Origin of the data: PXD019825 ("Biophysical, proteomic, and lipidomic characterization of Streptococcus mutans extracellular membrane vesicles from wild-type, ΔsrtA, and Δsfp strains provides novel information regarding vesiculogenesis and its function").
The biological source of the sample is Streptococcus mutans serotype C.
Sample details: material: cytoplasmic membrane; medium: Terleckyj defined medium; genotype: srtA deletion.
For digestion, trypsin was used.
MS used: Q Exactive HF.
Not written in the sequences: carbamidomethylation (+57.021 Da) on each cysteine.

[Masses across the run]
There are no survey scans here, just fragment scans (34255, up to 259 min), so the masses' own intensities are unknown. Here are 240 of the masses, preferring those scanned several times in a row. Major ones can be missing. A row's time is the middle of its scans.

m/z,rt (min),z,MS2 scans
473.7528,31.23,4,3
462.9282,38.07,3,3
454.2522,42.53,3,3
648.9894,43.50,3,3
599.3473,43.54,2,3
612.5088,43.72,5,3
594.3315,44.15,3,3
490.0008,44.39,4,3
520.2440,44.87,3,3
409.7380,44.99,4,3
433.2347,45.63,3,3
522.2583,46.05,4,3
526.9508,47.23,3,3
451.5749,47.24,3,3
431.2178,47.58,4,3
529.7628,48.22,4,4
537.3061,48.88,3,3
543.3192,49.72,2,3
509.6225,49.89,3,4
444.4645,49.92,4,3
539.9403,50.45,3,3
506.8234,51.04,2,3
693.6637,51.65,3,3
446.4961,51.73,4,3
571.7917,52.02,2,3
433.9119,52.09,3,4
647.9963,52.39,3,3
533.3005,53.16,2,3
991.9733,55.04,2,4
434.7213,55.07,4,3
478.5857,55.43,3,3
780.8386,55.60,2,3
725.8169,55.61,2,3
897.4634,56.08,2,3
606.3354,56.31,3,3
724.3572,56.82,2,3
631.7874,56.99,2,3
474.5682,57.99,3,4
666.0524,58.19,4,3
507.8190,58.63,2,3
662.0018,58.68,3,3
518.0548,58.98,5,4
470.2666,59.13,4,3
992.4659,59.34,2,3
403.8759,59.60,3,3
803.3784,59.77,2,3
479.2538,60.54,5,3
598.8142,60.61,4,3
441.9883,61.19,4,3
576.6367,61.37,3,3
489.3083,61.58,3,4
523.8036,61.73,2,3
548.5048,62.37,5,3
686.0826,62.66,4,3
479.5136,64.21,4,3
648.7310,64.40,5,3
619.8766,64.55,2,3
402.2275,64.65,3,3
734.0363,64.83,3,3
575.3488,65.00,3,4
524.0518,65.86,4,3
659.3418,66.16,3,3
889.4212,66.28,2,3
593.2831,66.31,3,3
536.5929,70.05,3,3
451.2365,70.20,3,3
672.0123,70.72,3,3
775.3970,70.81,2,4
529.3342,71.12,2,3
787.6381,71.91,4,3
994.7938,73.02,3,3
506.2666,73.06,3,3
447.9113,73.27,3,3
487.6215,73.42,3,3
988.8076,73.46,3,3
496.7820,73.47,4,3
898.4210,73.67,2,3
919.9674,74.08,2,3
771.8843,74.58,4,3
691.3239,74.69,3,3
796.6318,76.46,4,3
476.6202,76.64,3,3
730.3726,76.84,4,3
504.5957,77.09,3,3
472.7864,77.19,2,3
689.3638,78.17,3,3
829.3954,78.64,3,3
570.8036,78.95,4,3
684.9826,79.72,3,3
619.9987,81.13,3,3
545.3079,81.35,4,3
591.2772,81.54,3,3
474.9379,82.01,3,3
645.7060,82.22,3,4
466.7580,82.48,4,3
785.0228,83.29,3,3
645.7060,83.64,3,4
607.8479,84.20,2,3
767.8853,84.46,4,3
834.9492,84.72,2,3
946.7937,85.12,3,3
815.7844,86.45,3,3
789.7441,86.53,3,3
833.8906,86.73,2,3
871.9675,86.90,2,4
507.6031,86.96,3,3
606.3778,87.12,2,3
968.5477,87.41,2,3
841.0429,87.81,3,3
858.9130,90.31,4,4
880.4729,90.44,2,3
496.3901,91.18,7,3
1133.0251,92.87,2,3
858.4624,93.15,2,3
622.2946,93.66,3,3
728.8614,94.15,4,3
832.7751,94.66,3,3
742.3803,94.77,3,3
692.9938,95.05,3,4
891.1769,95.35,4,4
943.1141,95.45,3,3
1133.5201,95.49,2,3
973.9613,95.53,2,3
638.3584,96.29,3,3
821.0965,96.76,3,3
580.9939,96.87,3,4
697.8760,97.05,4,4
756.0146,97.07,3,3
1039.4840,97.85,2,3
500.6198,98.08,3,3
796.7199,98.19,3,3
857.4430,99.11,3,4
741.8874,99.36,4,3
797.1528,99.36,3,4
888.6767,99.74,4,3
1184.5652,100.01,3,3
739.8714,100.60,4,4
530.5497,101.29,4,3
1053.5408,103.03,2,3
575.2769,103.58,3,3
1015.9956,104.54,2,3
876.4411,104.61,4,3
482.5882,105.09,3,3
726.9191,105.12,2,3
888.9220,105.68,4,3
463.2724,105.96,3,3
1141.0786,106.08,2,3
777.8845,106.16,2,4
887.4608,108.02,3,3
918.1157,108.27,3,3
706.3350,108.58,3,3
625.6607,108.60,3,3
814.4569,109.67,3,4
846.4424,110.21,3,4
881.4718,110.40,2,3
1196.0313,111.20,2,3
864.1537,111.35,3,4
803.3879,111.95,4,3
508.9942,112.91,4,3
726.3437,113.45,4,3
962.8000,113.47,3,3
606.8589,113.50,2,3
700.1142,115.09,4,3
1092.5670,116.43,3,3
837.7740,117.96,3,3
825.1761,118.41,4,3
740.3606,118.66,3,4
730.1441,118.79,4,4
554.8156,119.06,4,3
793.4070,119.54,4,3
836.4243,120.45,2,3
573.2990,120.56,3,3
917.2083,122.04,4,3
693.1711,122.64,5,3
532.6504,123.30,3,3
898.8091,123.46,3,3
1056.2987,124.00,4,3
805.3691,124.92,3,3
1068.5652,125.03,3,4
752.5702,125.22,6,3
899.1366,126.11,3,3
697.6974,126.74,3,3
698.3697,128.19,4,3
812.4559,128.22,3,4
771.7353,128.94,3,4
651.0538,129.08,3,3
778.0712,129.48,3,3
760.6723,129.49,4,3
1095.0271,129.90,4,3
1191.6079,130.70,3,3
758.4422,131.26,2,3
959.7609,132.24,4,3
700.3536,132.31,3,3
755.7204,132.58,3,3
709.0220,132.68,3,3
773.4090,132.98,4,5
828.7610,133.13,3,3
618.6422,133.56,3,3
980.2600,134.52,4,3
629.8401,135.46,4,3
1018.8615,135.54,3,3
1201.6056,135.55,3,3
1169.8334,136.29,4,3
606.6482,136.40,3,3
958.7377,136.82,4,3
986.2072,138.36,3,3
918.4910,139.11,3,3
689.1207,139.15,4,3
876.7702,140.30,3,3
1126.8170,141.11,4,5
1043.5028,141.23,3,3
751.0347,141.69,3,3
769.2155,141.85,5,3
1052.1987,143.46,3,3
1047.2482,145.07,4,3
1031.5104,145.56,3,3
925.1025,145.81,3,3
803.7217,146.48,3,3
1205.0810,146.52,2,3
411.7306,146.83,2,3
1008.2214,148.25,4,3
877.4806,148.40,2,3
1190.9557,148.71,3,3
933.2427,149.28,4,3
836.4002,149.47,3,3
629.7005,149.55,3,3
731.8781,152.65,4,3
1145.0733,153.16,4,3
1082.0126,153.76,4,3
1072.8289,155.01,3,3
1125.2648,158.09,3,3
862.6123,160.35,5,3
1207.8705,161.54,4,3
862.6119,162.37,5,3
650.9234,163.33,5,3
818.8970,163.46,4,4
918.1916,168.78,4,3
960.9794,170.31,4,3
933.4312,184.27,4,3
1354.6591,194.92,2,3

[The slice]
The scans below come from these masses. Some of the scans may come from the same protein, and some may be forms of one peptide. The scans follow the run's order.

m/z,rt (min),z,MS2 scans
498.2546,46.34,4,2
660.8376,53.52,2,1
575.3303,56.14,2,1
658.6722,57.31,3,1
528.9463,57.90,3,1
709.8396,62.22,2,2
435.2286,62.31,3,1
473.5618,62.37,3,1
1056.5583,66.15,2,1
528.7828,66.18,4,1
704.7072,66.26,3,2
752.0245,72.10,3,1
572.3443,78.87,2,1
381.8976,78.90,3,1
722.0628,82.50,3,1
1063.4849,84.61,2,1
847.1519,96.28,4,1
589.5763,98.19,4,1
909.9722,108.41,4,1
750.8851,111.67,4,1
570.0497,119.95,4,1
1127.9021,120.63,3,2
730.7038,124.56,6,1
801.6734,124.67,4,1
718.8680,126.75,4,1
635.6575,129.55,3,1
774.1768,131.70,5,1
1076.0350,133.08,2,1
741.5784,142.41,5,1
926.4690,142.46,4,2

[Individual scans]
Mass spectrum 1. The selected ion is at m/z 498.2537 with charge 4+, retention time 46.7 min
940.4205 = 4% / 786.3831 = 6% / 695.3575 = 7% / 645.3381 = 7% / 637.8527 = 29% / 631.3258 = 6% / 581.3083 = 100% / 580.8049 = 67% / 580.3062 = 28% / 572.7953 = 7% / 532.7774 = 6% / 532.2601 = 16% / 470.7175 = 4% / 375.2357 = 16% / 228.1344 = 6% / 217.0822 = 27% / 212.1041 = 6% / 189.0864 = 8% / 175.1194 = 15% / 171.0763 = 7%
Candidate sequences:
#1 VQIM(+15.99)GGVVLHHGDVPEMR (90%)
Fragment matches: 532.2601 -> y4, 175.1194 -> y1, 228.1344 -> b2, 631.3258 -> y5, 470.7175 -> y8^2, 940.4205 -> y8

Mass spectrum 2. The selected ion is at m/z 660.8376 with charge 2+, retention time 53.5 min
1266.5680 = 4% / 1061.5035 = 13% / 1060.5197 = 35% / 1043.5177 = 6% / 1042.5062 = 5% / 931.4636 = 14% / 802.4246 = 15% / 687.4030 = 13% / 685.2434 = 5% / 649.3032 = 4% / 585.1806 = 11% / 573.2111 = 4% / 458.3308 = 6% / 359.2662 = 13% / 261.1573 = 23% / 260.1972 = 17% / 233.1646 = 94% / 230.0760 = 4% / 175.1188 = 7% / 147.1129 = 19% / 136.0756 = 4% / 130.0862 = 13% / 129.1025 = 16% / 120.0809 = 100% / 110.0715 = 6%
Candidate sequences:
#1 FIEEDNDVVIK (99%)
Fragment matches: 120.0809 -> immonium F, 233.1646 -> a2, 1060.5197 -> y9, 261.1573 -> b2, 147.1129 -> y1, 260.1972 -> y2, 129.1025 -> y1-H2O, 802.4246 -> y7, 931.4636 -> y8, 687.4030 -> y6, 359.2662 -> y3, 130.0862 -> y1-NH3, 458.3308 -> y4, 1043.5177 -> y9-H2O isotope, 1042.5062 -> y9-H2O, 230.0760 -> DN internal

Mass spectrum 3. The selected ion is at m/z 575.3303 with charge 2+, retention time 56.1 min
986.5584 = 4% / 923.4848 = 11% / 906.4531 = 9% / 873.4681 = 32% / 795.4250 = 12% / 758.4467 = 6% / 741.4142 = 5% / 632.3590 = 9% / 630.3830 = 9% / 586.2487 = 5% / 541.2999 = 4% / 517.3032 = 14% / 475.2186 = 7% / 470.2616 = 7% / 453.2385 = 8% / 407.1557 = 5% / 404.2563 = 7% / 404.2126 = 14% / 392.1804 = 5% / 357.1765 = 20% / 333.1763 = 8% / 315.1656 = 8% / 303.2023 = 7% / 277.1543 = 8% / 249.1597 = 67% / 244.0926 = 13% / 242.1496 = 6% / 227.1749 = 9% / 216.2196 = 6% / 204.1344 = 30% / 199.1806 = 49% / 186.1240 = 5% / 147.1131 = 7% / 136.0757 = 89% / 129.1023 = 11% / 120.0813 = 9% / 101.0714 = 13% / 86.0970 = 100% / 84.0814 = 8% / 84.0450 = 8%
Candidate sequences:
#1 LIQYDITVGK (99%)
Fragment matches: 86.0970 -> immonium L/I, 136.0757 -> immonium Y, 199.1806 -> a2, 204.1344 -> y2, 101.0714 -> immonium Q, 795.4250 -> y7, 923.4848 -> y8, 129.1023 -> y1-H2O, 906.4531 -> y8-NH3, 227.1749 -> b2, 632.3590 -> y6, 84.0450 -> immonium Q-NH3, 453.2385 -> y8-H2O^2, 84.0814 -> immonium K-NH3, 303.2023 -> y3, 147.1131 -> y1, 242.1496 -> IQ internal, 186.1240 -> y2-H2O, 407.1557 -> QYD internal
Likely also present: YIDQLLAEGK [z=2] - 277.1543 -> b2, 333.1763 -> y3, 392.1804 -> b3, 404.2126 -> y4, 630.3830 -> y6, 873.4681 -> y8, 986.5584 -> y9

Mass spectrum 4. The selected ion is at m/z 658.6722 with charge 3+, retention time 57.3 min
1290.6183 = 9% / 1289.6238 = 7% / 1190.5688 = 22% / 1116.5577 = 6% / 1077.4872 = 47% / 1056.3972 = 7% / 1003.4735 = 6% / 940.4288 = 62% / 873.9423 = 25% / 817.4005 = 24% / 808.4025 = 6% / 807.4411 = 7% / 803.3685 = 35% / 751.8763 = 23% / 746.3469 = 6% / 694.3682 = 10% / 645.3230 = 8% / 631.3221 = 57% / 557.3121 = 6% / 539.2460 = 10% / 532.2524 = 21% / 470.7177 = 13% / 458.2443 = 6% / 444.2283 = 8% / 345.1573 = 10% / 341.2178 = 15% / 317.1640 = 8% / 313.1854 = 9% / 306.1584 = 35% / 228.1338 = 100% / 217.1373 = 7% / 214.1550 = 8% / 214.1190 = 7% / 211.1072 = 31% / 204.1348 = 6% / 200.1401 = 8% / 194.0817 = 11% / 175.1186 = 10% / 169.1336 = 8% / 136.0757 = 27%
Compared with scan 1, the neutral mass is about 15.99 Da lighter. Shared peaks include scan 1's b2, y1, y4, y5, y8 and y8^2.
Candidate sequences:
#1 VQIMGGVVLHHGDVPEMR (99%)
Fragment matches: 228.1338 -> b2, 940.4288 -> y8, 631.3221 -> y5, 1077.4872 -> y9, 306.1584 -> y2, 803.3685 -> y7, 211.1072 -> b2-NH3, 873.9423 -> y16^2, 817.4005 -> y15^2, 751.8763 -> y14^2, 1190.5688 -> y10, 532.2524 -> y4, 341.2178 -> b3, 470.7177 -> y8^2, 539.2460 -> y9^2, 175.1186 -> y1, 345.1573 -> MGGV internal, 313.1854 -> GGVV internal, 645.3230 -> y11^2, 200.1401 -> a2, 214.1190 -> GGV internal, 746.3469 -> y6

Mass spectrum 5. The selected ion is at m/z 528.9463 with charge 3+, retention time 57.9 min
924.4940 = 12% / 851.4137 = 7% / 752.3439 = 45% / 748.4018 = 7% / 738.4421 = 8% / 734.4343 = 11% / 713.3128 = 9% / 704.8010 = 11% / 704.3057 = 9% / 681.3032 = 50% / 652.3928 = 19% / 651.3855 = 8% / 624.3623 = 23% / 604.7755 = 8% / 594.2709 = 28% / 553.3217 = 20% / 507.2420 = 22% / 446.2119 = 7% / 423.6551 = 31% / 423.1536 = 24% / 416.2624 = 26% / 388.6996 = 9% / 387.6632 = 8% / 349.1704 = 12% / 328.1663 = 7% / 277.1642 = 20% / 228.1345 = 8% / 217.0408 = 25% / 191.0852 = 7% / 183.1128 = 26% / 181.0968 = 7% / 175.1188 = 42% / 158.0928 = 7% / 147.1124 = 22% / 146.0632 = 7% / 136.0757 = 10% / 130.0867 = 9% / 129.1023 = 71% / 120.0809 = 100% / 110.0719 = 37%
Candidate sequences:
#1 LKFPTFVASSGTSDK (99%)
Fragment matches: 120.0809 -> immonium F, 129.1023 -> y1-H2O, 681.3032 -> y7, 752.3439 -> y8, 594.2709 -> y6, 147.1124 -> y1, 507.2420 -> y5, 349.1704 -> y3, 734.4343 -> b6, 130.0867 -> y1-NH3, 851.4137 -> y9

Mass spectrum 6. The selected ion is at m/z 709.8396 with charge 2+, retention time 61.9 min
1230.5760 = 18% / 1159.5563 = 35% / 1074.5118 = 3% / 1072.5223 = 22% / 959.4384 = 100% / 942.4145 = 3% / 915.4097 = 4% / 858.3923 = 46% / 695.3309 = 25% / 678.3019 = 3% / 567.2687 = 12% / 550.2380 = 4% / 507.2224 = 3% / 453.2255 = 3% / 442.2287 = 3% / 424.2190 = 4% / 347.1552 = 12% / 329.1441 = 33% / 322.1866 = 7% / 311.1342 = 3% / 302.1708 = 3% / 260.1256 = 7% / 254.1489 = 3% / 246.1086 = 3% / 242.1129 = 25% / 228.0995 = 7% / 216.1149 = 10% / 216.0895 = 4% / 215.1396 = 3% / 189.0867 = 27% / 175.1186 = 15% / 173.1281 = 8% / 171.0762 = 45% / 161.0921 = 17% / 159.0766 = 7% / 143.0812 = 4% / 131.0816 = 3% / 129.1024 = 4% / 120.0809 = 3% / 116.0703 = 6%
Candidate sequences:
#1 TSASITYQNMFR (99%)
Fragment matches: 959.4384 -> y7, 858.3923 -> y6, 171.0762 -> b2-H2O, 1159.5563 -> y9, 329.1441 -> b4-H2O, 189.0867 -> b2, 695.3309 -> y5, 242.1129 -> b3-H2O, 1072.5223 -> y8, 161.0921 -> a2, 175.1186 -> y1, 567.2687 -> y4, 347.1552 -> b4, 228.0995 -> SAS-H2O internal, 260.1256 -> b3, 159.0766 -> SA internal, 322.1866 -> y2, 550.2380 -> y4-NH3, 678.3019 -> y5-NH3, 453.2255 -> y3, 215.1396 -> IT internal, 302.1708 -> SIT internal, 246.1086 -> SAS internal, 507.2224 -> TYQN internal, 120.0809 -> immonium F, 942.4145 -> y7-NH3, 131.0816 -> SA-CO internal, 442.2287 -> b5-H2O

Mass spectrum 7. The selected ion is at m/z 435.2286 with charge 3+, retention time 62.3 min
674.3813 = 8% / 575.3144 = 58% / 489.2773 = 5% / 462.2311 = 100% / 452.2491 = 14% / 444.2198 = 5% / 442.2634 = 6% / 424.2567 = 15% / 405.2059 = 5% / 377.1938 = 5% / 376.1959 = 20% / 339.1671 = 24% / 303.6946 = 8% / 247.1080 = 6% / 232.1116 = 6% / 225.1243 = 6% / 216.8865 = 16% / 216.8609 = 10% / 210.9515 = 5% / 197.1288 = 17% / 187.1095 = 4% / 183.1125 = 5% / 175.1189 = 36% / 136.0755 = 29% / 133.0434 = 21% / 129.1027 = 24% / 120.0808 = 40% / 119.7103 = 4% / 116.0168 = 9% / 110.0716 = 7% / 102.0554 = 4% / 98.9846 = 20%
Candidate sequences:
#1 ELGGLCVIGTER (90%)
Fragment matches: 462.2311 -> y4, 575.3144 -> y5, 175.1189 -> y1, 339.1671 -> b4-H2O, 133.0434 -> immonium C(cam), 452.2491 -> b5-H2O, 674.3813 -> y6, 225.1243 -> b2-H2O, 444.2198 -> y4-H2O, 405.2059 -> y3, 102.0554 -> a1

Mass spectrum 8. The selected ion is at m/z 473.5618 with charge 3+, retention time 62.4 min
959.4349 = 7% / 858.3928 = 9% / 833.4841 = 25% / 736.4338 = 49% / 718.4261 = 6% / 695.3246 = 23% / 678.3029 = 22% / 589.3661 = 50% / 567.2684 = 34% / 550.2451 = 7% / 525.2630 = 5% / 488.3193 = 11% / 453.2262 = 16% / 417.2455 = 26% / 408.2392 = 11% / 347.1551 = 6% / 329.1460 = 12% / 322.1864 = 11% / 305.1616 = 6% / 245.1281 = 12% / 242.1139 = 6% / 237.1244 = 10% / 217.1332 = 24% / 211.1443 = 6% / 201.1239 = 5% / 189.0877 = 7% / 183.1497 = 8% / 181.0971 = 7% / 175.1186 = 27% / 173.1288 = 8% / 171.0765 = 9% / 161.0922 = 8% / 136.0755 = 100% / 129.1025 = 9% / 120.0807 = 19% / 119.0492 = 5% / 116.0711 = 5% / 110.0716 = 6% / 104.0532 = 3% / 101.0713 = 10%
Same neutral mass as scan 6, at another charge and at about the same time. Recurring here: that scan's b4, y1, y2, y3, y4, y5, y6 and y7.
Candidate sequences:
#1 TSASITYQNMFR (99%)
Fragment matches: 136.0755 -> immonium Y, 567.2684 -> y4, 175.1186 -> y1, 695.3246 -> y5, 678.3029 -> y5-NH3, 120.0807 -> immonium F, 453.2262 -> y3, 329.1460 -> b4-H2O, 322.1864 -> y2, 101.0713 -> immonium Q, 858.3928 -> y6, 171.0765 -> b2-H2O, 161.0922 -> a2, 173.1288 -> SI-CO internal, 550.2451 -> y4-NH3, 959.4349 -> y7, 189.0877 -> b2, 242.1139 -> b3-H2O, 305.1616 -> y2-NH3, 347.1551 -> b4, 201.1239 -> SI internal, 104.0532 -> immonium M
Likely also present: IPFTTLVR [z=2] - 211.1443 -> b2, 488.3193 -> y4, 589.3661 -> y5, 736.4338 -> y6, 833.4841 -> y7

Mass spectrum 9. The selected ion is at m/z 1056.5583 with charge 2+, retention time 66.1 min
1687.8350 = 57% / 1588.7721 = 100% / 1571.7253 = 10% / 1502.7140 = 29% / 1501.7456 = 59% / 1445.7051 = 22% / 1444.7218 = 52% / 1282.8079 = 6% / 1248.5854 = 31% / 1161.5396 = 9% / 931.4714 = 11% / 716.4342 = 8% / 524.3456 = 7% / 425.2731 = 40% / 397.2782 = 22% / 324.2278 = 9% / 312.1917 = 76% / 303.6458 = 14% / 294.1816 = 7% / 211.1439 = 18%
Candidate sequences:
#1 TPLIVSGPVSTETNQLYHR (90%)
Fragment matches: 1588.7721 -> y14, 312.1917 -> b3, 1501.7456 -> y13, 1687.8350 -> y15, 1444.7218 -> y12, 425.2731 -> b4, 1248.5854 -> y10, 397.2782 -> a4, 211.1439 -> PL internal, 931.4714 -> y7, 1571.7253 -> y14-NH3, 324.2278 -> PLI internal, 524.3456 -> b5, 294.1816 -> b3-H2O

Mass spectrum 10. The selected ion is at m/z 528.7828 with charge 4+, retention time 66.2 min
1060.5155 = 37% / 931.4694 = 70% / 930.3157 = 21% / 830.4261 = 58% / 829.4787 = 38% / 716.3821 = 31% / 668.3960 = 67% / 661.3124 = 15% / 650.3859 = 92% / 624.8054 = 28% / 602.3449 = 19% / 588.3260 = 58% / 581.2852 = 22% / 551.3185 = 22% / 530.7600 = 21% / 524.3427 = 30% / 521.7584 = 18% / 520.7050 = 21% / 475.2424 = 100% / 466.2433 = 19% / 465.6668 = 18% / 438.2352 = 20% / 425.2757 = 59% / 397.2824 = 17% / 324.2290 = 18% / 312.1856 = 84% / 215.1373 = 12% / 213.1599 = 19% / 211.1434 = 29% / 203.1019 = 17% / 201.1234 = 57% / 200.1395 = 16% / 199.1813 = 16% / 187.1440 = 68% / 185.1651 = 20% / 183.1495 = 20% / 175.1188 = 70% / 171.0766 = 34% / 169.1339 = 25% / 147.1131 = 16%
The same neutral mass as scan 9, in a different charge state and at about the same time. Shared peaks include scan 9's b4, b5 and y7.
Candidate sequences:
#1 TPLIVSGPVSTETNQLYHR (98%)
Fragment matches: 475.2424 -> y3, 650.3859 -> b7-H2O, 175.1188 -> y1, 931.4694 -> y7, 668.3960 -> b7, 425.2757 -> b4, 588.3260 -> y4, 830.4261 -> y6, 1060.5155 -> y8, 716.3821 -> y5, 524.3427 -> b5, 211.1434 -> PL internal, 624.8054 -> y10^2, 581.2852 -> y9^2, 530.7600 -> y8^2, 183.1495 -> PL-CO internal, 185.1651 -> IV-CO internal, 466.2433 -> y7^2, 213.1599 -> IV internal, 324.2290 -> PLI internal, 521.7584 -> y8-H2O^2, 397.2824 -> a4

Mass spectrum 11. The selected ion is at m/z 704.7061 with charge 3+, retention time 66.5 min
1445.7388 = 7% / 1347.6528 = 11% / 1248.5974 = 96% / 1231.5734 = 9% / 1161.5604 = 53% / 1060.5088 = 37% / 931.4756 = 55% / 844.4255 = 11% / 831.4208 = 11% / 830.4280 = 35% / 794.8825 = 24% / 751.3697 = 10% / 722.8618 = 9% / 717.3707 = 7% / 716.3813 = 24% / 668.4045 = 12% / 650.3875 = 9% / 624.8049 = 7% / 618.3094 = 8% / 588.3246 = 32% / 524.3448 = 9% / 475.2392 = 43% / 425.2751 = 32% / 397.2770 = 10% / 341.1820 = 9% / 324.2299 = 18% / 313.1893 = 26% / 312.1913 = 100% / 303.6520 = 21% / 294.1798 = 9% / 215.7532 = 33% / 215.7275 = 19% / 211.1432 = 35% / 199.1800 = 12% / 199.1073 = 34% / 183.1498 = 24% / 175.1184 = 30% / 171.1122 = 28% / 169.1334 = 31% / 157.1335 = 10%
Same neutral mass as scan 9, at another charge and at about the same time. Recurring here: that scan's b3, b4, b5, y7 and y10.
Candidate sequences:
#1 TPLIVSGPVSTETNQLYHR (99%)
Fragment matches: 312.1913 -> b3, 1248.5974 -> y10, 931.4756 -> y7, 1161.5604 -> y9, 475.2392 -> y3, 1060.5088 -> y8, 211.1432 -> PL internal, 830.4280 -> y6, 199.1073 -> b2, 588.3246 -> y4, 425.2751 -> b4, 175.1184 -> y1, 171.1122 -> a2, 183.1498 -> PL-CO internal, 716.3813 -> y5, 794.8825 -> y14^2, 324.2299 -> PLI internal, 668.4045 -> b7, 844.4255 -> y15^2, 1347.6528 -> y11, 751.3697 -> y13^2, 397.2770 -> a4, 294.1798 -> b3-H2O, 1231.5734 -> y10-NH3, 722.8618 -> y12^2, 341.1820 -> VSGP internal, 650.3875 -> b7-H2O, 524.3448 -> b5, 624.8049 -> y10^2

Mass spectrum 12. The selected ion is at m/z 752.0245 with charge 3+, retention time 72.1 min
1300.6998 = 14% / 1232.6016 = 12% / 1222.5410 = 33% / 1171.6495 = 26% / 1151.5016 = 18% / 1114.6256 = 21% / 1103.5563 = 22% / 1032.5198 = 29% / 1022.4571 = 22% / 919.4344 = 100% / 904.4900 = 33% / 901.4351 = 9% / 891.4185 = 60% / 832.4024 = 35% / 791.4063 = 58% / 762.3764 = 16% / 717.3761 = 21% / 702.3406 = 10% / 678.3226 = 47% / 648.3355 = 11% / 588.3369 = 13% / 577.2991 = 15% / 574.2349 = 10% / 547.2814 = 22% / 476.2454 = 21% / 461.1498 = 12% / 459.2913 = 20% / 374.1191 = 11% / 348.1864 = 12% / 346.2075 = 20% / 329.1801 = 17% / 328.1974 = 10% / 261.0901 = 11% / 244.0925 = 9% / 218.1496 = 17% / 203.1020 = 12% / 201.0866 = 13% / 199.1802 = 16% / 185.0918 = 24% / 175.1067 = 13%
Candidate sequences:
#1 KVEGYANEMEALSDEELQAK (99%)
Fragment matches: 919.4344 -> y8, 891.4185 -> b8, 832.4024 -> y7, 1222.5410 -> b11, 1032.5198 -> y9, 1103.5563 -> y10, 1022.4571 -> b9, 717.3761 -> y6, 459.2913 -> y4, 346.2075 -> y3, 1151.5016 -> b10, 218.1496 -> y2, 329.1801 -> y3-NH3, 762.3764 -> b7, 577.2991 -> b5, 588.3369 -> y5, 201.0866 -> EA internal, 461.1498 -> SDEE internal, 1232.6016 -> y11, 261.0901 -> EM internal, 374.1191 -> DEE internal, 648.3355 -> b6, 328.1974 -> y3-H2O, 244.0925 -> NE internal

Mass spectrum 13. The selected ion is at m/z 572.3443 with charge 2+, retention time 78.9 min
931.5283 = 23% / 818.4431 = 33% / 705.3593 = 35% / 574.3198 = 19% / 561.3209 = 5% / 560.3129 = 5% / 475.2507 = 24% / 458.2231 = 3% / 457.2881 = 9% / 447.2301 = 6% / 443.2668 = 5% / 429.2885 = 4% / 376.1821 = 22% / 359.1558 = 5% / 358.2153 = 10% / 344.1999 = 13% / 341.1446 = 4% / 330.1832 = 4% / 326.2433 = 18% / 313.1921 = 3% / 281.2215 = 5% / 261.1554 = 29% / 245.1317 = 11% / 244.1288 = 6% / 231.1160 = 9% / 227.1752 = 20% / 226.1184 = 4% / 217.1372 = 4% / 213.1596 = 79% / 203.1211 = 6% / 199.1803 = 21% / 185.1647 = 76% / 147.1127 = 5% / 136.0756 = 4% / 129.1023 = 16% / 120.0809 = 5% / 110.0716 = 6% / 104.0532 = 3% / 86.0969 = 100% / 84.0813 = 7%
Candidate sequences:
#1 VLILMVVDNK (99%)
Fragment matches: 86.0969 -> immonium L/I, 213.1596 -> b2, 185.1647 -> a2, 705.3593 -> y6, 818.4431 -> y7, 261.1554 -> y2, 475.2507 -> y4, 931.5283 -> y8, 376.1821 -> y3, 199.1803 -> LI-CO internal, 227.1752 -> LI internal, 574.3198 -> y5, 326.2433 -> b3, 129.1023 -> y1-H2O, 344.1999 -> LMV internal, 245.1317 -> LM internal, 358.2153 -> ILM internal, 231.1160 -> MV internal, 84.0813 -> immonium K-NH3, 244.1288 -> y2-NH3, 203.1211 -> MV-CO internal, 359.1558 -> y3-NH3, 147.1127 -> y1, 443.2668 -> LMVV internal, 217.1372 -> LM-CO internal, 330.1832 -> MVV internal, 104.0532 -> immonium M, 458.2231 -> y4-NH3

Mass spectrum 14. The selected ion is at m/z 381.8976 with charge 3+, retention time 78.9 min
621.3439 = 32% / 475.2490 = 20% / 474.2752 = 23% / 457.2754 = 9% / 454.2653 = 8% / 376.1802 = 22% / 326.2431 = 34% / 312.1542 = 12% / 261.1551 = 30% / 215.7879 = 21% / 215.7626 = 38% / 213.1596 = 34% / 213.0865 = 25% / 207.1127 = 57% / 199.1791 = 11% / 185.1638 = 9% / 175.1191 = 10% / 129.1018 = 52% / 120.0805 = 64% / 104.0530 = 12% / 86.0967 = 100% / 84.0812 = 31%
Same neutral mass as scan 13, in a different charge state and at about the same time. Shared peaks include that scan's b2, b3, y2, y3 and y4.
Candidate sequences:
#1 VLILMVVDNK (99%)
Fragment matches: 86.0967 -> immonium L/I, 129.1018 -> y1-H2O, 326.2431 -> b3, 213.1596 -> b2, 84.0812 -> immonium K-NH3, 261.1551 -> y2, 376.1802 -> y3, 475.2490 -> y4, 104.0530 -> immonium M, 185.1638 -> a2

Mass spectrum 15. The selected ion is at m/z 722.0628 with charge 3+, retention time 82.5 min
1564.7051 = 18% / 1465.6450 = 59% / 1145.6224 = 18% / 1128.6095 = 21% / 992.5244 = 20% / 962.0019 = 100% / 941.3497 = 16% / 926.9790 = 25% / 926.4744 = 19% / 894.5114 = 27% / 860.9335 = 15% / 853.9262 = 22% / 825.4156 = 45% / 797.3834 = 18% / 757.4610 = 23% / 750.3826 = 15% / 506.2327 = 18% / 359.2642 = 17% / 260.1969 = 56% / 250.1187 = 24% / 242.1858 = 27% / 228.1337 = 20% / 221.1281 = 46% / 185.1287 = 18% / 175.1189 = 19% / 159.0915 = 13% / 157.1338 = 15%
Candidate sequences:
#1 IKAFLDRFIEEDNDVVIK (90%)
Fragment matches: 962.0019 -> y16^2, 260.1969 -> y2, 242.1858 -> b2, 926.9790 -> y15^2 isotope, 853.9262 -> b14^2, 926.4744 -> y15^2, 359.2642 -> y3

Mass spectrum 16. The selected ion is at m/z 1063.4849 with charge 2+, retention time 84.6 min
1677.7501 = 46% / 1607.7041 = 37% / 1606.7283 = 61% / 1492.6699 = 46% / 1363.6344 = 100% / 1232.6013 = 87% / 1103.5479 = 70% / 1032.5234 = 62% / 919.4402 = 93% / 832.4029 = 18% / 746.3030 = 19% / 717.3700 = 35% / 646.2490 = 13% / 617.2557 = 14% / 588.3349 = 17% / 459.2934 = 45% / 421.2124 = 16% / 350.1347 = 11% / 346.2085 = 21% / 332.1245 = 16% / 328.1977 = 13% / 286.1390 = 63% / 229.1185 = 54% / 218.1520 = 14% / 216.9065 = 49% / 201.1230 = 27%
Compared with scan 12, this peptide measures about 128.10 Da lighter. Shared peaks include scan 12's y4, y5, y6, y7, y8, y9, y10 and y11.
Candidate sequences:
#1 VEGYANEMEALSDEELQAK (99%)
Fragment matches: 1363.6344 -> y12, 919.4402 -> y8, 1232.6013 -> y11, 1103.5479 -> y10, 286.1390 -> b3, 1032.5234 -> y9, 1606.7283 -> y14, 229.1185 -> b2, 1492.6699 -> y13, 1677.7501 -> y15, 459.2934 -> y4, 717.3700 -> y6, 201.1230 -> a2, 346.2085 -> y3, 746.3030 -> b7-NH3, 832.4029 -> y7, 588.3349 -> y5, 332.1245 -> MEA internal, 617.2557 -> b6-NH3, 218.1520 -> y2, 328.1977 -> y3-H2O, 350.1347 -> EGY internal

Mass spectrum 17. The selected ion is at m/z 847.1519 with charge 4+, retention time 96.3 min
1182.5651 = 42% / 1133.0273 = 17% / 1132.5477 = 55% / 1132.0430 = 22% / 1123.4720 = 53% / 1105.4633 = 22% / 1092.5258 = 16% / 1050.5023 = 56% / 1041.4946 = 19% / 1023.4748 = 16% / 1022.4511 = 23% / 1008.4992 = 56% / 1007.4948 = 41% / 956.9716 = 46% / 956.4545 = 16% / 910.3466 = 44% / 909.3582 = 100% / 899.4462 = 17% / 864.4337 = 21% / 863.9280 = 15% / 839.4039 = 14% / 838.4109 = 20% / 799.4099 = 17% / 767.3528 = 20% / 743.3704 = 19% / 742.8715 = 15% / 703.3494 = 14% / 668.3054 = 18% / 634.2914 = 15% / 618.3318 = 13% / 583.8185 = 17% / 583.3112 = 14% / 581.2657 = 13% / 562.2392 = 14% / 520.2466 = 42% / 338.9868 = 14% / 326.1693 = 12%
Candidate sequences:
#1 REAYNCDITYSTNAEIGFDYLRDNMVVR (90%)
Fragment matches: 909.3582 -> b7, 1050.5023 -> y18^2, 1132.5477 -> y19^2 isotope, 1123.4720 -> b9, 1182.5651 -> y20^2, 520.2466 -> b4, 1022.4511 -> b8, 1132.0430 -> y19^2, 1105.4633 -> b9-H2O, 864.4337 -> y14^2 isotope, 743.3704 -> y12^2 isotope, 1041.4946 -> y18-H2O^2, 799.4099 -> y13^2, 899.4462 -> y15^2, 956.4545 -> y16^2, 634.2914 -> b5, 742.8715 -> y12^2, 863.9280 -> y14^2, 583.3112 -> y9^2, 562.2392 -> b9^2, 618.3318 -> y5

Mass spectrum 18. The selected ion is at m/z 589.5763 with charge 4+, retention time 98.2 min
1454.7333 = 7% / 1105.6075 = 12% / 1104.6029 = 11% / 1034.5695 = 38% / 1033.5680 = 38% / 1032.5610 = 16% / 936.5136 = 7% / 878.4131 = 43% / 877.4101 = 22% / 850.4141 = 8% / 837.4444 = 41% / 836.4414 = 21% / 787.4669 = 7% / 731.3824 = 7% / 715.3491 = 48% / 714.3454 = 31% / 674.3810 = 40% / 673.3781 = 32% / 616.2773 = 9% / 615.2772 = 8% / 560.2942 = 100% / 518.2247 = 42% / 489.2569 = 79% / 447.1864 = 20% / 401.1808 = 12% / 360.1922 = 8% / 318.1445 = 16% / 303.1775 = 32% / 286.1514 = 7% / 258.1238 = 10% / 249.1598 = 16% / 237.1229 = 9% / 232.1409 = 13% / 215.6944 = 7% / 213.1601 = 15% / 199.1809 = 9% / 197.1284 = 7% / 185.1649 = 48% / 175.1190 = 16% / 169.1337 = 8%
Candidate sequences:
#1 LLTYTDKETKDFLAQLSQLK (60%)
Fragment matches: 199.1809 -> a2, 787.4669 -> y7

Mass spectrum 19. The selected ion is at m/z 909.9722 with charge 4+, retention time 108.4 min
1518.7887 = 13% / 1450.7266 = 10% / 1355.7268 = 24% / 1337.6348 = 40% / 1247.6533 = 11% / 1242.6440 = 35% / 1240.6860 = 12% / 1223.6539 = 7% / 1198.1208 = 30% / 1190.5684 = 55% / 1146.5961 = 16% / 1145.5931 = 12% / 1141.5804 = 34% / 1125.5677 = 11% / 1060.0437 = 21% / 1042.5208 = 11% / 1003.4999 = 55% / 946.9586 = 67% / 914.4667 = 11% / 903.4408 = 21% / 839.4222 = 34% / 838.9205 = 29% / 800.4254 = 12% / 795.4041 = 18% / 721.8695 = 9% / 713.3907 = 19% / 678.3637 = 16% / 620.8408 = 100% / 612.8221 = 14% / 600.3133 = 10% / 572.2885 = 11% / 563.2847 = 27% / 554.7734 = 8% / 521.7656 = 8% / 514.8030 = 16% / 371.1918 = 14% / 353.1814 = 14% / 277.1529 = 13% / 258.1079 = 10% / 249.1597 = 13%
Candidate sequences:
#1 VRTENISNQTVIYILSESFSDPDRVQGVNLSR (99%)
Fragment matches: 620.8408 -> y11^2, 946.9586 -> y17^2, 1003.4999 -> y18^2, 1242.6440 -> b11, 839.4222 -> y15^2 isotope, 1141.5804 -> b20^2, 1198.1208 -> y21^2, 838.9205 -> y15^2, 563.2847 -> b10-H2O^2, 1355.7268 -> b12, 1060.0437 -> y19^2, 903.4408 -> y16^2, 713.3907 -> b6, 795.4041 -> y14^2, 514.8030 -> y9^2, 678.3637 -> b12^2, 612.8221 -> b11-H2O^2, 277.1529 -> IY internal, 249.1597 -> IY-CO internal, 1518.7887 -> b13, 1240.6860 -> y11, 800.4254 -> b7, 914.4667 -> b8, 1125.5677 -> b10-H2O, 572.2885 -> b10^2, 1247.6533 -> y22^2, 1042.5208 -> b9, 600.3133 -> b5, 721.8695 -> y13^2, 521.7656 -> b9^2, 1223.6539 -> y11-NH3
Likely also present: EQLIFPEINFDNVDK [z=2] - 258.1079 -> b2, 371.1918 -> b3, 1190.5684 -> y10, 1337.6348 -> y11, 1450.7266 -> y12

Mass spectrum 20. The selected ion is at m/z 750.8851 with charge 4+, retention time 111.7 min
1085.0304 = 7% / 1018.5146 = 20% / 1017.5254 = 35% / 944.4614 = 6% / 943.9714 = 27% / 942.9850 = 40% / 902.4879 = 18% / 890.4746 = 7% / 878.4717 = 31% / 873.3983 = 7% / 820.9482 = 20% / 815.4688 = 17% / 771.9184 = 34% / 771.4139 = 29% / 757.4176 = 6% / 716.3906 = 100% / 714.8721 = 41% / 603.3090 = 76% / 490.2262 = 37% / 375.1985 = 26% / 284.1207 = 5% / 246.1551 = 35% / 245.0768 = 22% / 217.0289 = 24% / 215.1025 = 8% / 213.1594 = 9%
Candidate sequences:
#1 KENMVQRPLNFALVDEVDSVLIDEAR (90%)
Fragment matches: 716.3906 -> y6, 603.3090 -> y5, 714.8721 -> b12^2, 942.9850 -> b16^2, 490.2262 -> y4, 246.1551 -> y2, 1017.5254 -> y9, 771.9184 -> b13^2 isotope, 878.4717 -> b15^2, 771.4139 -> b13^2, 943.9714 -> y17-H2O^2, 375.1985 -> y3, 245.0768 -> DE internal, 820.9482 -> b14^2, 902.4879 -> y8, 815.4688 -> y7, 213.1594 -> LV internal, 215.1025 -> VD internal, 1085.0304 -> b19-NH3^2, 944.4614 -> y17-NH3^2

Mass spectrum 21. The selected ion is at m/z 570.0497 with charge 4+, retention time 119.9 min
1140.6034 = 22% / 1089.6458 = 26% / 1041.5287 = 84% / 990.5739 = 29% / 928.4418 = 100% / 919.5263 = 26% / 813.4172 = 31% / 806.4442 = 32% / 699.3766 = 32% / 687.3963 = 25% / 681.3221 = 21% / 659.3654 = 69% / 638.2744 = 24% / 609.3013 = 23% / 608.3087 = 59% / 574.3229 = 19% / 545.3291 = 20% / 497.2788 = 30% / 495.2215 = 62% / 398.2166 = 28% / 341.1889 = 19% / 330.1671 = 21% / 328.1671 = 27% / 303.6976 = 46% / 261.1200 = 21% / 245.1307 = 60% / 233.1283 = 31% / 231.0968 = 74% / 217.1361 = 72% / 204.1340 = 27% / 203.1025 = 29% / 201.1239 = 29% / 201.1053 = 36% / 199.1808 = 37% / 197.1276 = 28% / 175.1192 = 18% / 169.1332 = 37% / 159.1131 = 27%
Candidate sequences:
#1 VSPYYALLTEVLDNTTVGHGK (99%)
Fragment matches: 928.4418 -> y9, 1041.5287 -> y10, 495.2215 -> PYYA internal, 608.3087 -> PYYAL internal, 699.3766 -> y7, 813.4172 -> y8, 497.2788 -> y5, 398.2166 -> y4, 159.1131 -> a2, 204.1340 -> y2, 1140.6034 -> y11, 330.1671 -> TEV internal, 681.3221 -> b6, 341.1889 -> y3

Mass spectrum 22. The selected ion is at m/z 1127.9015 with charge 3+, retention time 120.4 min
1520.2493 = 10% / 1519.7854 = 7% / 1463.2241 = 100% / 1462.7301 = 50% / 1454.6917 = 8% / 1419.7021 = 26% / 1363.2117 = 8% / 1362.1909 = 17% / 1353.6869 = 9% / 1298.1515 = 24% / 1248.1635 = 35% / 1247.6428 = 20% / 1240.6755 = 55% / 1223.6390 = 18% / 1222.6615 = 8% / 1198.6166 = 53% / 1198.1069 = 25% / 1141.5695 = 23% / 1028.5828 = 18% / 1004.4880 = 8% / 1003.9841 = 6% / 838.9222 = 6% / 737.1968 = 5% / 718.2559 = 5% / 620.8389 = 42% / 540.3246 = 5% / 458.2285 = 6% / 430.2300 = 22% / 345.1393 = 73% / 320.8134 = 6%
Compared with scan 19, this peptide measures about 255.18 Da lighter. The peaks in common include scan 19's y11, y11^2, y15^2, y21^2 and y22^2. Moved by the same mass: scan 19's b5 to 345.1393 (b3 here).
Candidate sequences:
#1 TENISNQTVIYILSESFSDPDRVQGVNLSR (90%)
Fragment matches: 1463.2241 -> y26^2 isotope, 345.1393 -> b3, 1240.6755 -> y11, 1198.6166 -> y21^2 isotope, 1462.7301 -> y26^2, 620.8389 -> y11^2, 1198.1069 -> y21^2, 1298.1515 -> y23^2, 1141.5695 -> y20^2, 430.2300 -> a4, 1247.6428 -> y22^2, 1223.6390 -> y11-NH3, 1028.5828 -> y9, 1362.1909 -> y24^2, 1353.6869 -> y24-NH3^2, 1222.6615 -> y11-H2O, 838.9222 -> y15^2, 458.2285 -> b4

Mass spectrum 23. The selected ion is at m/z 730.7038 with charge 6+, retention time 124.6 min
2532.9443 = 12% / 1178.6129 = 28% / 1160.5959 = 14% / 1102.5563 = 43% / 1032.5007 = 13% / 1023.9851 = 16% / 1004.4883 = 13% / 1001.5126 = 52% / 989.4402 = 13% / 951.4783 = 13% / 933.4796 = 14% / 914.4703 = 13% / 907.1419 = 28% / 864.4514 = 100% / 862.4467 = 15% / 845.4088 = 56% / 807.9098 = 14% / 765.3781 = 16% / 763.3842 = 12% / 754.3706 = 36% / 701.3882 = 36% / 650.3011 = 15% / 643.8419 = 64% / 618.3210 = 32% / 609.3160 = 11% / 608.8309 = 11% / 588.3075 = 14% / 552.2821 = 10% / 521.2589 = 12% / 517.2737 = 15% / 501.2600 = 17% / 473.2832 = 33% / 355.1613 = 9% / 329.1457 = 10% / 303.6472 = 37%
Candidate sequences:
#1 TIGLKDSGIDKAEEYFHLENLYDIDNVALTHYIDNALR (60%)
Fragment matches: 864.4514 -> y7, 643.8419 -> y11^2, 1001.5126 -> y8, 1102.5563 -> y9, 754.3706 -> b20^3, 701.3882 -> y6, 473.2832 -> y4, 501.2600 -> y8^2, 807.9098 -> y14^2, 588.3075 -> y5, 329.1457 -> DNV internal

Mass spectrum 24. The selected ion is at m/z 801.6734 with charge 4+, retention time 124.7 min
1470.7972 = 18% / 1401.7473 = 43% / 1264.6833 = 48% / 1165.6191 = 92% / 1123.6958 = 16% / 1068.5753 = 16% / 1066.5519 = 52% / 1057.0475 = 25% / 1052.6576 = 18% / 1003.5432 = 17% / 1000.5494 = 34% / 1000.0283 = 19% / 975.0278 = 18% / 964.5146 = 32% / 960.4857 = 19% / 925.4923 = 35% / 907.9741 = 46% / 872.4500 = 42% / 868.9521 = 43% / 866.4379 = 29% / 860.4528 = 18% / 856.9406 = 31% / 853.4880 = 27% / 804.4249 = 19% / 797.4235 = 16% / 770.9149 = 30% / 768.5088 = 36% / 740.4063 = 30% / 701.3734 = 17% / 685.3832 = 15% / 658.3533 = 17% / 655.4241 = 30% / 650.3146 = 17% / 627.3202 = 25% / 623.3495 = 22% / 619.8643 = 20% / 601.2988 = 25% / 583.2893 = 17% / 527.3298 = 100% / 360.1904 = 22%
Candidate sequences:
#1 TLTATMPVYLNALAGEGVHVVTVNEYLATR (90%)
Fragment matches: 1165.6191 -> y10, 1066.5519 -> y9, 1264.6833 -> y11, 907.9741 -> y17^2, 1401.7473 -> y12, 872.4500 -> y16^2, 964.5146 -> y18^2, 770.9149 -> y14-NH3^2, 866.4379 -> y7, 1057.0475 -> y20^2, 601.2988 -> b6-H2O, 360.1904 -> PVY internal, 623.3495 -> y5, 1000.0283 -> y19^2, 960.4857 -> b9-H2O, 658.3533 -> PVYLNA internal, 701.3734 -> y12^2, 797.4235 -> parent-NH3^4

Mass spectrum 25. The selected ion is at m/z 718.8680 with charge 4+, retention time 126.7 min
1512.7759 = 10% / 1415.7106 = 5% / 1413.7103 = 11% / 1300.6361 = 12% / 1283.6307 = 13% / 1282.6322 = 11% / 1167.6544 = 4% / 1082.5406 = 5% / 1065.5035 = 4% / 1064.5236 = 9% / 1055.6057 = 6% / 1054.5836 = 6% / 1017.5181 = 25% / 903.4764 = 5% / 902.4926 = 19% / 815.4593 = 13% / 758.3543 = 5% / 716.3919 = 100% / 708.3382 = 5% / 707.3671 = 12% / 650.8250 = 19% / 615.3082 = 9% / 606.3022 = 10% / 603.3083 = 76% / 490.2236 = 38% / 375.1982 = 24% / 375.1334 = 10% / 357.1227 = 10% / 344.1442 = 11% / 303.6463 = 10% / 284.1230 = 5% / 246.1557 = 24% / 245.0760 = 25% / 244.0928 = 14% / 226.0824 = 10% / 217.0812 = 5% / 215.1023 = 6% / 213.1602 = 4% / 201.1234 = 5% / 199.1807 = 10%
Against scan 20, the neutral mass is about 128.07 Da lighter. Shared peaks include scan 20's y2, y3, y4, y5, y6, y7, y8 and y9. Shifted by that mass, divided by the ion's charge: scan 20's b12^2 to 650.8250 (b11^2 here), b13^2 to 707.3671 (b12^2 here).
Candidate sequences:
#1 ENMVQRPLNFALVDEVDSVLIDEAR (99%)
Fragment matches: 716.3919 -> y6, 603.3083 -> y5, 490.2236 -> y4, 1017.5181 -> y9, 245.0760 -> DE internal, 375.1982 -> y3, 246.1557 -> y2, 902.4926 -> y8, 650.8250 -> b11^2, 244.0928 -> b2, 815.4593 -> y7, 1283.6307 -> b11-H2O isotope, 707.3671 -> b12^2, 1300.6361 -> b11, 1282.6322 -> b11-H2O, 344.1442 -> VDE internal, 226.0824 -> b2-H2O, 357.1227 -> b3-H2O, 375.1334 -> b3, 606.3022 -> b10-H2O^2, 615.3082 -> b10^2, 1064.5236 -> b9-H2O, 215.1023 -> VD internal, 758.3543 -> b6, 217.0812 -> DE-CO internal, 1082.5406 -> b9, 1065.5035 -> b9-NH3, 213.1602 -> LV internal

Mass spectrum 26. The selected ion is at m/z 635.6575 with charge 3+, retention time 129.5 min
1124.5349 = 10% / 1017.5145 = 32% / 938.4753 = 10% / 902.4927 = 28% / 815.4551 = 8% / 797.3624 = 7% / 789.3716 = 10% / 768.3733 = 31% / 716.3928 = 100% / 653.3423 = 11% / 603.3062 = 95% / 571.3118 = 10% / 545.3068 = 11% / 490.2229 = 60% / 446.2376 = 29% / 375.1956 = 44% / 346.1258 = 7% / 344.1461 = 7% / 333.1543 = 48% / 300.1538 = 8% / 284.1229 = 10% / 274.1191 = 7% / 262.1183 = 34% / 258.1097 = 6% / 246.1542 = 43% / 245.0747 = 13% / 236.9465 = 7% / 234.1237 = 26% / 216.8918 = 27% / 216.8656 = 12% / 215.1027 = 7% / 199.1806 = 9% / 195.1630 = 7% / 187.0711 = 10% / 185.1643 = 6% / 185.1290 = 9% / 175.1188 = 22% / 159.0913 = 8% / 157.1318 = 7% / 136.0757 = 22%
Compared with scan 25, this peptide measures about 967.49 Da lighter. The peaks in common include scan 25's y2, y3, y4, y5, y6, y7, y8 and y9.
Candidate sequences:
#1 NFALVDEVDSVLIDEAR (99%)
Fragment matches: 716.3928 -> y6, 603.3062 -> y5, 490.2229 -> y4, 333.1543 -> b3, 375.1956 -> y3, 246.1542 -> y2, 262.1183 -> b2, 1017.5145 -> y9, 446.2376 -> b4, 902.4927 -> y8, 234.1237 -> a2, 175.1188 -> y1, 245.0747 -> DE internal, 545.3068 -> b5, 789.3716 -> b7, 185.1290 -> AL internal, 815.4551 -> y7, 344.1461 -> VDE internal, 215.1027 -> VD internal, 157.1318 -> AL-CO internal

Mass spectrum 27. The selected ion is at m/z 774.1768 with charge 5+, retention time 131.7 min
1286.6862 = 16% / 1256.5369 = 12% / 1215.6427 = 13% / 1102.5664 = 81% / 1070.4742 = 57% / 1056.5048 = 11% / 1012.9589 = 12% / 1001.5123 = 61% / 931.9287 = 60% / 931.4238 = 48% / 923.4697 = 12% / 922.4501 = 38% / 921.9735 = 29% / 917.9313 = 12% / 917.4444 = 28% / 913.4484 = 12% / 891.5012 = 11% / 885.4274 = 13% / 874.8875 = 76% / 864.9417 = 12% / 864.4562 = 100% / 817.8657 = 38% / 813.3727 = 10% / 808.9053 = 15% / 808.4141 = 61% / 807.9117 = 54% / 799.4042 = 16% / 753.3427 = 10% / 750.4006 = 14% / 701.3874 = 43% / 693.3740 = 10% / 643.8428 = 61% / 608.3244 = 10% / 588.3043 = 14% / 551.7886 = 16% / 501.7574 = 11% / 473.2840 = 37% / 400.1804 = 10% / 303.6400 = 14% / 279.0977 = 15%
Candidate sequences:
#1 DSGIDKAEEYFHLENLYDIDNVALTHYIDNALR (99%)
Fragment matches: 864.4562 -> y7, 1102.5664 -> y9, 874.8875 -> b15^2, 1001.5123 -> y8, 643.8428 -> y11^2, 808.4141 -> y14^2 isotope, 931.9287 -> b16^2 isotope, 1070.4742 -> b18^2, 807.9117 -> y14^2, 931.4238 -> b16^2, 701.3874 -> y6, 817.8657 -> b14^2, 922.4501 -> b24^3, 473.2840 -> y4, 921.9735 -> y16^2, 1286.6862 -> y11, 799.4042 -> y14-NH3^2, 551.7886 -> y9^2, 279.0977 -> YD internal, 750.4006 -> y13^2, 588.3043 -> y5, 1215.6427 -> y10, 1012.9589 -> b17^2, 913.4484 -> y16-NH3^2, 753.3427 -> b13^2, 608.3244 -> y10^2, 693.3740 -> y12^2, 400.1804 -> b8-NH3^2

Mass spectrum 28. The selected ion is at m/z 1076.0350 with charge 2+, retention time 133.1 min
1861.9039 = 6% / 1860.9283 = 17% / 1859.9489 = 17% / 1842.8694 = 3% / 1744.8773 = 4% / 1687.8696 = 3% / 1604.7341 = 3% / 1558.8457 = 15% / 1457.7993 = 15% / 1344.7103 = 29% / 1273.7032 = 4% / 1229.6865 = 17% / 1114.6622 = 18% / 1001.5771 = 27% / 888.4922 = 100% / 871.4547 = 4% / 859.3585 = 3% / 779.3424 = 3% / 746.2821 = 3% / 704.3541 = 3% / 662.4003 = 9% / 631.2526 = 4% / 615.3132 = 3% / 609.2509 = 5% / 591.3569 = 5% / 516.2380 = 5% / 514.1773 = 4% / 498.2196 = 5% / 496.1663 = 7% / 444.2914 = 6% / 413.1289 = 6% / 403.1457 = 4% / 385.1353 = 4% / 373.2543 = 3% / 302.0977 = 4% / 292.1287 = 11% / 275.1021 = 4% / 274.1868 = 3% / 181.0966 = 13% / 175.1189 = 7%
Candidate sequences:
#1 YQN(+0.98)GETLDDLLPEAFAVVR (95%)
Fragment matches: 888.4922 -> y8, 1344.7103 -> y12, 1001.5771 -> y9, 1114.6622 -> y10, 1229.6865 -> y11, 1859.9489 -> y17, 1558.8457 -> y14, 1457.7993 -> y13, 292.1287 -> b2, 662.4003 -> y6, 175.1189 -> y1, 444.2914 -> y4, 591.3569 -> y5, 275.1021 -> b2-NH3, 302.0977 -> N(+0.98)GE internal, 403.1457 -> N(+0.98)GET internal, 1687.8696 -> y15, 274.1868 -> y2, 373.2543 -> y3, 615.3132 -> PEAFAV internal

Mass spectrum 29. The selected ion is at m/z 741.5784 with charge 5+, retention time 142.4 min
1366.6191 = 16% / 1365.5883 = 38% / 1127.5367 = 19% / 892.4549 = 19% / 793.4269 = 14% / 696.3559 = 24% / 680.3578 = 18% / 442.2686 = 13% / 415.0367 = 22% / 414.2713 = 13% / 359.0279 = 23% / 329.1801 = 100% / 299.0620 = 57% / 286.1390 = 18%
Candidate sequences:
#1 TNLLPEDTISLHDIEDLNYEDIKDLLYDAALK at M+1 (60%)
Fragment matches: 329.1801 -> b3, 892.4549 -> y15^2, 680.3578 -> y6, 414.2713 -> a4, 442.2686 -> b4

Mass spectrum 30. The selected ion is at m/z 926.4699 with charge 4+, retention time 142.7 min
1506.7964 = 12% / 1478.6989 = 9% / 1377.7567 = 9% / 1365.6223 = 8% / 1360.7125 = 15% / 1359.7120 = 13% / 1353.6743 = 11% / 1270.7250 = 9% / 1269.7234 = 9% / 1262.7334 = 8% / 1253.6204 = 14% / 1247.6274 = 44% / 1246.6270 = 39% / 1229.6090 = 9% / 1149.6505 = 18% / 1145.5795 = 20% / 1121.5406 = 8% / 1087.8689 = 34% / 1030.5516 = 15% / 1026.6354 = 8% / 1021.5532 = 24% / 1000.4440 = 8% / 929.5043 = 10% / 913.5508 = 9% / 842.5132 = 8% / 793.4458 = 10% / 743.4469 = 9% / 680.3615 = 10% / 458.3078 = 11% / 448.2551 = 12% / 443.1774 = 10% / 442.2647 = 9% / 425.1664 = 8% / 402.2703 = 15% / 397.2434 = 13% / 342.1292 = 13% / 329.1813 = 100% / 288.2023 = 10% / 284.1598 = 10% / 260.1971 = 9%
Candidate sequences:
#1 TNLLPEDTISLHDIEDLNYEDIKDLLYDAALK (90%)
Fragment matches: 329.1813 -> b3, 1087.8689 -> y28^3, 1021.5532 -> y9, 1149.6505 -> y10, 402.2703 -> y4, 1253.6204 -> y21^2, 342.1292 -> PED internal, 1506.7964 -> y13, 1353.6743 -> y23^2, 680.3615 -> y6, 443.1774 -> PEDT internal, 793.4458 -> y7, 1377.7567 -> y12, 442.2647 -> b4, 260.1971 -> y2, 1262.7334 -> y11

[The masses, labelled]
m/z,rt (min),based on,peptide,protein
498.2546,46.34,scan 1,VQIM(+15.99)GGVVLHHGDVPEMR,secA
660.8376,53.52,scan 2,FIEEDNDVVIK,secA
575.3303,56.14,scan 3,LIQYDITVGK,ORF7
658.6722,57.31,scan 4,VQIMGGVVLHHGDVPEMR,secA
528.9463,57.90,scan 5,LKFPTFVASSGTSDK,ORF7
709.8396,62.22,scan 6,TSASITYQNMFR,secA
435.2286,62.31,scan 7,ELGGLCVIGTER,secA
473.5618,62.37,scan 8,TSASITYQNMFR,secA
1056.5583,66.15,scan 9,TPLIVSGPVSTETNQLYHR,secA
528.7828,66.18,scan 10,TPLIVSGPVSTETNQLYHR,secA
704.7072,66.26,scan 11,TPLIVSGPVSTETNQLYHR,secA
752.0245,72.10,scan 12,KVEGYANEMEALSDEELQAK,secA
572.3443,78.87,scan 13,VLILMVVDNK,secA
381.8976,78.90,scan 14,VLILMVVDNK,secA
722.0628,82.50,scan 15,IKAFLDRFIEEDNDVVIK,secA
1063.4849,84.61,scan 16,VEGYANEMEALSDEELQAK,secA
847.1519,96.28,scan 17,REAYNCDITYSTNAEIGFDYLRDNMVVR,secA
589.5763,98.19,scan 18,LLTYTDKETKDFLAQLSQLK (uncertain),"ORF7, if the peptide is right"
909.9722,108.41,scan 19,VRTENISNQTVIYILSESFSDPDRVQGVNLSR,ORF7
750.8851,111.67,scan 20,KENMVQRPLNFALVDEVDSVLIDEAR,secA
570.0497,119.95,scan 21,VSPYYALLTEVLDNTTVGHGK,ORF7
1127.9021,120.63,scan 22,TENISNQTVIYILSESFSDPDRVQGVNLSR,ORF7
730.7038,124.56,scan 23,TIGLKDSGIDKAEEYFHLENLYDIDNVALTHYIDNALR (uncertain),"secA, if the peptide is right"
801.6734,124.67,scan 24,TLTATMPVYLNALAGEGVHVVTVNEYLATR,secA
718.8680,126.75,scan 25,ENMVQRPLNFALVDEVDSVLIDEAR,secA
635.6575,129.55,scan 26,NFALVDEVDSVLIDEAR,secA
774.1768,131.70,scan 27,DSGIDKAEEYFHLENLYDIDNVALTHYIDNALR,secA
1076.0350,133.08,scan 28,YQN(+0.98)GETLDDLLPEAFAVVR,secA
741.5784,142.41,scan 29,TNLLPEDTISLHDIEDLNYEDIKDLLYDAALK at M+1 (uncertain),"secA, if the peptide is right"
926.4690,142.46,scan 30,TNLLPEDTISLHDIEDLNYEDIKDLLYDAALK,secA

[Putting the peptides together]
- Scans 1, 2, 4, 6, 7, 8, 9, 10, 11, 12, 13, 14, 15, 16, 17, 20, 24, 25, 26, 27, 28 and 30: 17 peptides of Protein translocase subunit SecA (secA, Q8DSF0). These scans cover residues 25-44, 52-70, 84-101, 107-136, 165-237, 263-295, 352-363, 502-513, 555-572, 663-694 and 715-724 of its 839 residues. Scans 23 and 29 may belong here too.
- Scans 3, 5, 19, 21 and 22: 5 peptides of ORF7 protein (ORF7, O82879). These scans cover residues 452-483, 576-590, 747-767 and 781-790 of its 803 residues. Scan 18 may belong here too.